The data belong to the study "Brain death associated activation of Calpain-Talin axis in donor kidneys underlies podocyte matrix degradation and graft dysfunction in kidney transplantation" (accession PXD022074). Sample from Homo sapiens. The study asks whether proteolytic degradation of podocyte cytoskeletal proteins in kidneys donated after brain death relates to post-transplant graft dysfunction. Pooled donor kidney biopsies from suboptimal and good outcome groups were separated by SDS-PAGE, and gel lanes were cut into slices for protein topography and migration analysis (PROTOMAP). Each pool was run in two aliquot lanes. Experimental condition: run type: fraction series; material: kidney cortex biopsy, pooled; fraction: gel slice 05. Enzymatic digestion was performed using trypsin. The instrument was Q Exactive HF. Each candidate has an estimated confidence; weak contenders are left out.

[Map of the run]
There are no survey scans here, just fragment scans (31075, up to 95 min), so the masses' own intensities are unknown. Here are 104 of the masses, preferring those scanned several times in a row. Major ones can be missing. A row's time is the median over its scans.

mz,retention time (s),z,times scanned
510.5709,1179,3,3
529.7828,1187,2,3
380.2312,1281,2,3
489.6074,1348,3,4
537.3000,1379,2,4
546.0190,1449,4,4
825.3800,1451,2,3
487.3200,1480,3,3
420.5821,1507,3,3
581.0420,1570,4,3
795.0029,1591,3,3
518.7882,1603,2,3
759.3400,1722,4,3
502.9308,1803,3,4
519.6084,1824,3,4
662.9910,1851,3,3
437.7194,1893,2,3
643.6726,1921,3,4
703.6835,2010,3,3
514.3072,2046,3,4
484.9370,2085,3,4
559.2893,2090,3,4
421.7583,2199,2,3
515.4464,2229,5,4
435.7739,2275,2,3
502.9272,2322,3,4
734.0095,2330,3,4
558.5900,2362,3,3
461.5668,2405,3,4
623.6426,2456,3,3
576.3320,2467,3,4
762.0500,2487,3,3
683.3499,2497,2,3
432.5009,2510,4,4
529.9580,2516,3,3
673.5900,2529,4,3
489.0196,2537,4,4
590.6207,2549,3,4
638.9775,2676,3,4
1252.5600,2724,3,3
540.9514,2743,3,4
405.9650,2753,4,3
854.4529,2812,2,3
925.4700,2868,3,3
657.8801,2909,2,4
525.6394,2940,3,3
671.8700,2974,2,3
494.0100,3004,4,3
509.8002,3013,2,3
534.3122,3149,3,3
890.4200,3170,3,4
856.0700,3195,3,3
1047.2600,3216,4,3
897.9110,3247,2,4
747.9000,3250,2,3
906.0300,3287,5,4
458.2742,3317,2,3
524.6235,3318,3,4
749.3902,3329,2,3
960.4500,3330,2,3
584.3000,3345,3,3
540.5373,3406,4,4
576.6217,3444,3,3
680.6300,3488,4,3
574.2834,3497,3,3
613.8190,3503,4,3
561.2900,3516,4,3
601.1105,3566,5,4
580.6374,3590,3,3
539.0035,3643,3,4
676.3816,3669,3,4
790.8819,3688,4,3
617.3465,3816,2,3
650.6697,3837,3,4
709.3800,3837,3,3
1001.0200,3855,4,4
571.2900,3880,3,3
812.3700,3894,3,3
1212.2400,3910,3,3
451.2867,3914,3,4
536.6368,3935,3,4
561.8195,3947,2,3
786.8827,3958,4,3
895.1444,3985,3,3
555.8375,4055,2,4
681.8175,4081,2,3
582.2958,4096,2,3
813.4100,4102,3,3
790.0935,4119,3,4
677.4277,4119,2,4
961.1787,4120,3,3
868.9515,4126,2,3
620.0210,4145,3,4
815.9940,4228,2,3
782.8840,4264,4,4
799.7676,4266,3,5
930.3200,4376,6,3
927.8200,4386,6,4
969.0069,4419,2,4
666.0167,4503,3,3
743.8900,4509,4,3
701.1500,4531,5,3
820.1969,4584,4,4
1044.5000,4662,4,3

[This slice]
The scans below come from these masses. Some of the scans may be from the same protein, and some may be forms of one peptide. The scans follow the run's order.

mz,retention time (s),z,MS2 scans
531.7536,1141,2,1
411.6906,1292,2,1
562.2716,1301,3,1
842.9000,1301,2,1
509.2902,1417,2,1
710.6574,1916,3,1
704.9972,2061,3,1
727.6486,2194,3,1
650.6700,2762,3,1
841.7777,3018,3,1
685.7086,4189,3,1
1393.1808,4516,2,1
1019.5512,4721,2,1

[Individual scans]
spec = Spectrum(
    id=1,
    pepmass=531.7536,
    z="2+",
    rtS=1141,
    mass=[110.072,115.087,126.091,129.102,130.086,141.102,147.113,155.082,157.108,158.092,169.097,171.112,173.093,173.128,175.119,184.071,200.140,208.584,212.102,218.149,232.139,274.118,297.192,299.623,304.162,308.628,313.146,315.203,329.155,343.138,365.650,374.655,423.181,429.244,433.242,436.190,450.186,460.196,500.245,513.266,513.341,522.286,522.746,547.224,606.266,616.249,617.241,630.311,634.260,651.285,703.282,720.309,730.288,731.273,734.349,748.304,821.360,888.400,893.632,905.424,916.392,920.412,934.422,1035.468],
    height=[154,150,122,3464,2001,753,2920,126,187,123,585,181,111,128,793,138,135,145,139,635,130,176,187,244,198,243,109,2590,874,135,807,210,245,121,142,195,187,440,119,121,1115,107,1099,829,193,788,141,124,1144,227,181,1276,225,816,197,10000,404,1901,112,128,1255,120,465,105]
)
Peptide: RGDMSSNPAK
Reliability: 0.99
From: Tenascin (TNC, P24821)
Peaks accounted for:
129.102: y1-18
130.086: y1-17
141.102: int PA-28
147.113: y1
169.097: int PA
200.140: y2-18
212.102: int NP
218.149: y2
274.118: b5(2+)
297.192: y3-18
308.628: b6-18(2+)
315.203: y3
329.155: b3
365.650: b7-18(2+)
374.655: b7(2+)
423.181: b8(2+)
429.244: y4
450.186: b9-17(2+)
460.196: b4
522.746: precursor-18(2+)
547.224: b5
606.266: a6
616.249: b6-18
634.260: b6
720.309: a7
730.288: b7-18
731.273: b7-17
734.349: y7
748.304: b7
888.400: a9
916.392: b9

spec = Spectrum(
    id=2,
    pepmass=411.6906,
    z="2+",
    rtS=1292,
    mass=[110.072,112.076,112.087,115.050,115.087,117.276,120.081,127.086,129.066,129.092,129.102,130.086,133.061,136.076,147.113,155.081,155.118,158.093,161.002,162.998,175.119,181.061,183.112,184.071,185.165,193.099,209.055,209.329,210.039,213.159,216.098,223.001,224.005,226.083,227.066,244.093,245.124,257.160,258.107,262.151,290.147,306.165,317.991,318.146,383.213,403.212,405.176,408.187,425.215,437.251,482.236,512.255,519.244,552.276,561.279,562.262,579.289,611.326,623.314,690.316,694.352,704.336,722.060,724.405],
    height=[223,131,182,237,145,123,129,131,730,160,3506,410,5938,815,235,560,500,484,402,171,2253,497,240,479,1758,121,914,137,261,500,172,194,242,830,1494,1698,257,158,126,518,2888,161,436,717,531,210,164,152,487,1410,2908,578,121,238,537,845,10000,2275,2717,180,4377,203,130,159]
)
Peptide: DQPGYSR
Reliability: 0.99
From: C-type mannose receptor 2 (MRC2, Q9UBG0)
Peaks accounted for:
112.087: imm(R-17)
127.086: int PG-28
136.076: imm(Y)
155.081: int PG
158.093: y1-17
175.119: y1
216.098: a2
226.083: b2-18
227.066: b2-17
244.093: b2
245.124: y2-17
262.151: y2
290.147: y5(2+)
318.146: int PGY
405.176: int PGYS
408.187: y3-17
425.215: y3
482.236: y4
561.279: y5-18
562.262: y5-17
579.289: y5
690.316: y6-17
Likely co-fragmented peptide: KAADYVR, charge 2, m/z 411.73; its peaks: y3 437.251, y4 552.276, y5 623.314, y6 694.352

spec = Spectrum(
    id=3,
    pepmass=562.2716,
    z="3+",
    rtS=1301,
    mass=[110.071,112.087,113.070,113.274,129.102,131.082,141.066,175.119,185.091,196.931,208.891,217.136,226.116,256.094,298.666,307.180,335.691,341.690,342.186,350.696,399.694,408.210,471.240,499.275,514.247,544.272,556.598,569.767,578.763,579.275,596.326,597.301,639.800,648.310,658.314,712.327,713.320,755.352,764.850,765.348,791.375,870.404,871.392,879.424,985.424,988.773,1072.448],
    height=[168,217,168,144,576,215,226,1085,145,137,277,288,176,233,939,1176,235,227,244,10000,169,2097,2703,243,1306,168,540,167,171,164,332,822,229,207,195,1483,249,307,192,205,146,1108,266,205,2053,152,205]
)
Peptide: GTDVREPDDSPQGRR
Reliability: 0.90
From: C-type mannose receptor 2 (MRC2, Q9UBG0)
Peaks accounted for:
112.087: imm(R-17)
131.082: a2
141.066: b2-18
175.119: y1
185.091: int SP
226.116: int PQ
256.094: b3-18
298.666: y5-17(2+)
307.180: y5(2+)
341.690: y6-18(2+)
342.186: y6-17(2+)
350.696: y6(2+)
399.694: y7-17(2+)
408.210: y7(2+)
471.240: y12(3+)
499.275: y4-17
514.247: y9(2+)
556.598: precursor-17(3+)
569.767: y10-18(2+)
578.763: y10(2+)
596.326: y5-17
648.310: y11-17(2+)
658.314: b6
755.352: y13-17(2+)
870.404: b8
985.424: b9
1072.448: b10

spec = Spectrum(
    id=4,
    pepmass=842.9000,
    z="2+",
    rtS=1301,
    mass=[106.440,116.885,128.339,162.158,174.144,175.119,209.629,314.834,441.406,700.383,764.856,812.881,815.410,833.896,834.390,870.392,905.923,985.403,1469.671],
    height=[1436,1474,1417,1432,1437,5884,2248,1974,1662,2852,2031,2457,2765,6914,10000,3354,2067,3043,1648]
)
Peptide: GTDVREPDDSPQGRR
Reliability: 0.60
From: C-type mannose receptor 2 (MRC2, Q9UBG0), if the peptide is right
Peaks accounted for:
175.119: y1
700.383: y6
815.410: y7
833.896: precursor-18(2+)
834.390: precursor-17(2+)
870.392: b8

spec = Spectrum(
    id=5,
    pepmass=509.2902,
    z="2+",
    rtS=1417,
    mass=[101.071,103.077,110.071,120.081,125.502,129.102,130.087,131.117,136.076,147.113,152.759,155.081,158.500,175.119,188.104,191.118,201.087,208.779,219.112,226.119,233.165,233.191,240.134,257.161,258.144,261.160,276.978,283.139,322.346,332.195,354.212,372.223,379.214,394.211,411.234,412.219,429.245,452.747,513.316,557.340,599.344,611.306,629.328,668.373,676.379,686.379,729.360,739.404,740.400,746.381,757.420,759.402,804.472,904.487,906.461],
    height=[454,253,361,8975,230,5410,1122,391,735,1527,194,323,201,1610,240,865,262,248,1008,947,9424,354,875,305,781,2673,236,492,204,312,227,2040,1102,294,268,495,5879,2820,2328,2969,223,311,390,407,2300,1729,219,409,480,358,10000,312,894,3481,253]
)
Peptide: IFAEKGPQK
Reliability: 0.99
From: Tenascin (TNC, P24821)
Peaks accounted for:
101.071: imm(Q)
120.081: imm(F)
129.102: y1-18
130.087: y1-17
147.113: y1
155.081: int GP
191.118: int FA-28
201.087: int AE
219.112: int FA
226.119: int PQ
233.165: a2
257.161: y2-18
258.144: y2-17
261.160: b2
283.139: int GPQ
332.195: b3
354.212: y3-18
372.223: y3
379.214: y7(2+)
411.234: y4-18
412.219: y4-17
429.245: y4
452.747: y8(2+)
557.340: y5
629.328: b6-17
668.373: y6-18
686.379: y6
739.404: y7-18
740.400: y7-17
757.420: y7
904.487: y8

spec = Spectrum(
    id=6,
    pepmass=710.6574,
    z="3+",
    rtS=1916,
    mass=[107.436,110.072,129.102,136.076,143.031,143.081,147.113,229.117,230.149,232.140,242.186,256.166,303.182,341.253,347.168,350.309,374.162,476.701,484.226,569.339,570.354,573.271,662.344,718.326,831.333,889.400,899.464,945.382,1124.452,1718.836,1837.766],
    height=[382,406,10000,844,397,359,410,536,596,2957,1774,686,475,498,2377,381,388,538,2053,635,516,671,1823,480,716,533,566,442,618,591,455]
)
Peptide: LKVEGYSGTAGDSM[Oxidation]AYHN[Deamidated]GR
Reliability: 0.90
From: Tenascin (TNC, P24821)
Peaks accounted for:
110.072: imm(H)
136.076: imm(Y)
232.140: y2
242.186: b2
341.253: b3
347.168: y3
476.701: y8(2+)
484.226: y4
718.326: y6
1124.452: y10

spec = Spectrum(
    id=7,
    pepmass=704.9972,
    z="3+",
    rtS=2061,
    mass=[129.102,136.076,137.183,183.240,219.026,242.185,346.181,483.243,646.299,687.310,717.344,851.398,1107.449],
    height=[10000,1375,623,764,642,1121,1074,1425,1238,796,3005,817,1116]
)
Peptide: LKVEGYSGTAGDSMAYHNGR
Reliability: 0.90
From: Tenascin (TNC, P24821)
Peaks accounted for:
136.076: imm(Y)
242.185: b2
346.181: y3
483.243: y4
646.299: y5
717.344: y6
1107.449: y10

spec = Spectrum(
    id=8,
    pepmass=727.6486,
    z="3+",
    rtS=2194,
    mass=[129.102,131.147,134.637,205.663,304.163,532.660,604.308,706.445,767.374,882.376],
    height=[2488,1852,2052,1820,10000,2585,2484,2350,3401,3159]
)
Peptide: EDGHLWC[Carbamidomethyl]ATTQDYGKDER
Reliability: 0.60
From: C-type mannose receptor 2 (MRC2, Q9UBG0), if the peptide is right
Peaks accounted for:
304.163: y2
604.308: y5
767.374: y6

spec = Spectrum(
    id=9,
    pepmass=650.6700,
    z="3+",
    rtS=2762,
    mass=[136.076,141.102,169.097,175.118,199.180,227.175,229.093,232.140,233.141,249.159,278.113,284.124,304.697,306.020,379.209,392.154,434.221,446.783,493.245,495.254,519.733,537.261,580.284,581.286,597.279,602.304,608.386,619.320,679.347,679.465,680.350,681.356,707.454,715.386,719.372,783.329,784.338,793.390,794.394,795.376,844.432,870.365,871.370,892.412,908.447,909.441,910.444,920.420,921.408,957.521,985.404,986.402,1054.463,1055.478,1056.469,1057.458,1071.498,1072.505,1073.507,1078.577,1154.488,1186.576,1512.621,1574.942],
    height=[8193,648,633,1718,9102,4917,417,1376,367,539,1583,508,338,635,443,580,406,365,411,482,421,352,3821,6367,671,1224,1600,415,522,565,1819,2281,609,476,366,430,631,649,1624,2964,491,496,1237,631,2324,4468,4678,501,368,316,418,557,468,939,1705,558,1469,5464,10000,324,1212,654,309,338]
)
Peptide: no peptide assigned

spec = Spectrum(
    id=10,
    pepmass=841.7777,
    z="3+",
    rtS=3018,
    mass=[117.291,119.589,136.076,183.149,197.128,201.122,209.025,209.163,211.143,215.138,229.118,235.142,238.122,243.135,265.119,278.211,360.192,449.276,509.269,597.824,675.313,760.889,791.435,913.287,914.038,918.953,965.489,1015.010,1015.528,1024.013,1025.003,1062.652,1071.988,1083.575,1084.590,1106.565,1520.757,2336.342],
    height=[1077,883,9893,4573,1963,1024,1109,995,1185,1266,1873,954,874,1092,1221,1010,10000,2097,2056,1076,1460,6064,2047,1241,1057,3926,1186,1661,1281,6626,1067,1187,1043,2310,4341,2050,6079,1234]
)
Peptide: ITYVPITGGTPSMVTVDGTKTQTR
Reliability: 0.90
From: Tenascin (TNC, P24821)
Peaks accounted for:
136.076: imm(Y)
183.149: int PI-28
197.128: b2-18
201.122: int VT
211.143: int PI
215.138: b2
265.119: int TY
360.192: b3-18
760.889: y14(2+)
791.435: y7
918.953: y18(2+)
1015.010: y20-18(2+)
1015.528: y20-17(2+)
1024.013: y20(2+)
1106.565: y10
1520.757: y14

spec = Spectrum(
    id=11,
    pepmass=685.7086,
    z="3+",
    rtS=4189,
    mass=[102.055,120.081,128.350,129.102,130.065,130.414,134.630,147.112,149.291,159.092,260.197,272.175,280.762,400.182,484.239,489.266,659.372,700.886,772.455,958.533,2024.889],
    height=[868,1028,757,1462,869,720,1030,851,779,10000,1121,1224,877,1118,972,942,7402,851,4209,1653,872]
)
Peptide: QIKQEVEELWIGLNDLK
Reliability: 0.90
From: C-type mannose receptor 2 (MRC2, Q9UBG0)
Peaks accounted for:
102.055: imm(E)
129.102: y1-18
147.112: y1
159.092: imm(W)
260.197: y2
400.182: int GLND
484.239: b8-17(2+)
489.266: y4
659.372: y6
772.455: y7
958.533: y8

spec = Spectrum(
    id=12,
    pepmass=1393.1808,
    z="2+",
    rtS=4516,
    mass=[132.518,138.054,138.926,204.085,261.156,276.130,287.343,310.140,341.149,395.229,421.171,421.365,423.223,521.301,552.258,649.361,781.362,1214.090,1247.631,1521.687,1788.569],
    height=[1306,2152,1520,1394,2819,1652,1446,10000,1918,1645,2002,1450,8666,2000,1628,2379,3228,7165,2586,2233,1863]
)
Peptide: ETQPPDLPTTALGGC[Carbamidomethyl]PSDWIQFLNK
Reliability: 0.90
From: C-type mannose receptor 2 (MRC2, Q9UBG0)
Peaks accounted for:
261.156: y2
521.301: y4
649.361: y5
781.362: b7
1214.090: y22(2+)
1247.631: y10
1521.687: y13

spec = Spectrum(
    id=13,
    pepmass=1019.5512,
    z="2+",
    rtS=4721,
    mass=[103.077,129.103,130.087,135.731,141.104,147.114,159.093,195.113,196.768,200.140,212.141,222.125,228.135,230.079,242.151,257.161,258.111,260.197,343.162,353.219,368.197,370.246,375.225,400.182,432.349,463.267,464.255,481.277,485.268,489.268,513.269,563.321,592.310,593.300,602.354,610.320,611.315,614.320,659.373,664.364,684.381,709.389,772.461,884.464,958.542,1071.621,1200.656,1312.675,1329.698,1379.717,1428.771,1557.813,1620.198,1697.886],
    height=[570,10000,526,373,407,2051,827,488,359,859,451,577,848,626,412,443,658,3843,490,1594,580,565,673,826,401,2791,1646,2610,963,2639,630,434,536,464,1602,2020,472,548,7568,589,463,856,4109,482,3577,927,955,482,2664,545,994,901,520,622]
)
Against scan 11, this peptide measures about 17.02 Da lighter. Recurring here: scan 11's y1, y2, y4, y6, y7 and y8.
Peptide: [Gln->pyro-Glu]-QIKQEVEELWIGLNDLK
Reliability: 0.99
From: C-type mannose receptor 2 (MRC2, Q9UBG0)
Peaks accounted for:
129.103: y1-18
130.087: y1-17
147.114: y1
159.093: imm(W)
200.140: int LN-28
228.135: int LN
230.079: int ND
257.161: int KQ
258.111: int QE
260.197: y2
343.162: int LND
353.219: b3
370.246: int IKQ
375.225: y3
400.182: int GLND
463.267: b4-18
464.255: b4-17
481.277: b4
489.268: y4
592.310: b5-18
593.300: b5-17
602.354: y5
610.320: b5
659.373: y6
709.389: b6
772.461: y7
958.542: y8
1071.621: y9
1200.656: y10
1312.675: y11-17
1329.698: y11
1379.717: b11
1428.771: y12
1557.813: y13

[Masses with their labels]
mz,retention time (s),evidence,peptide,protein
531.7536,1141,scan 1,RGDMSSNPAK,TNC
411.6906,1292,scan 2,DQPGYSR,MRC2
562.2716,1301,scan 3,GTDVREPDDSPQGRR,MRC2
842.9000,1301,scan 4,GTDVREPDDSPQGRR (uncertain),"MRC2, if the peptide is right"
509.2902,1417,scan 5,IFAEKGPQK,TNC
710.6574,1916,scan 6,LKVEGYSGTAGDSM[Oxidation]AYHN[Deamidated]GR,TNC
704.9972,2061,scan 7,LKVEGYSGTAGDSMAYHNGR,TNC
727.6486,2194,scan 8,EDGHLWC[Carbamidomethyl]ATTQDYGKDER (uncertain),"MRC2, if the peptide is right"
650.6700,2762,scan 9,unassigned,-
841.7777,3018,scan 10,ITYVPITGGTPSMVTVDGTKTQTR,TNC
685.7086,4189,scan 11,QIKQEVEELWIGLNDLK,MRC2
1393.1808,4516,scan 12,ETQPPDLPTTALGGC[Carbamidomethyl]PSDWIQFLNK,MRC2
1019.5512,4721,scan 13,[Gln->pyro-Glu]-QIKQEVEELWIGLNDLK,MRC2

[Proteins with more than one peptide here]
- Scans 1, 5, 6, 7 and 10: 4 peptides of Tenascin (TNC, P24821). These scans cover residues 877-886, 1742-1765, 1867-1875 and 2101-2120 of its 2201 residues.
- Scans 2, 3, 11, 12 and 13: 4 peptides of C-type mannose receptor 2 (MRC2, Q9UBG0). These scans cover residues 432-448, 609-615, 813-827 and 958-982 of its 1479 residues. Scans 4 and 8 may belong here too.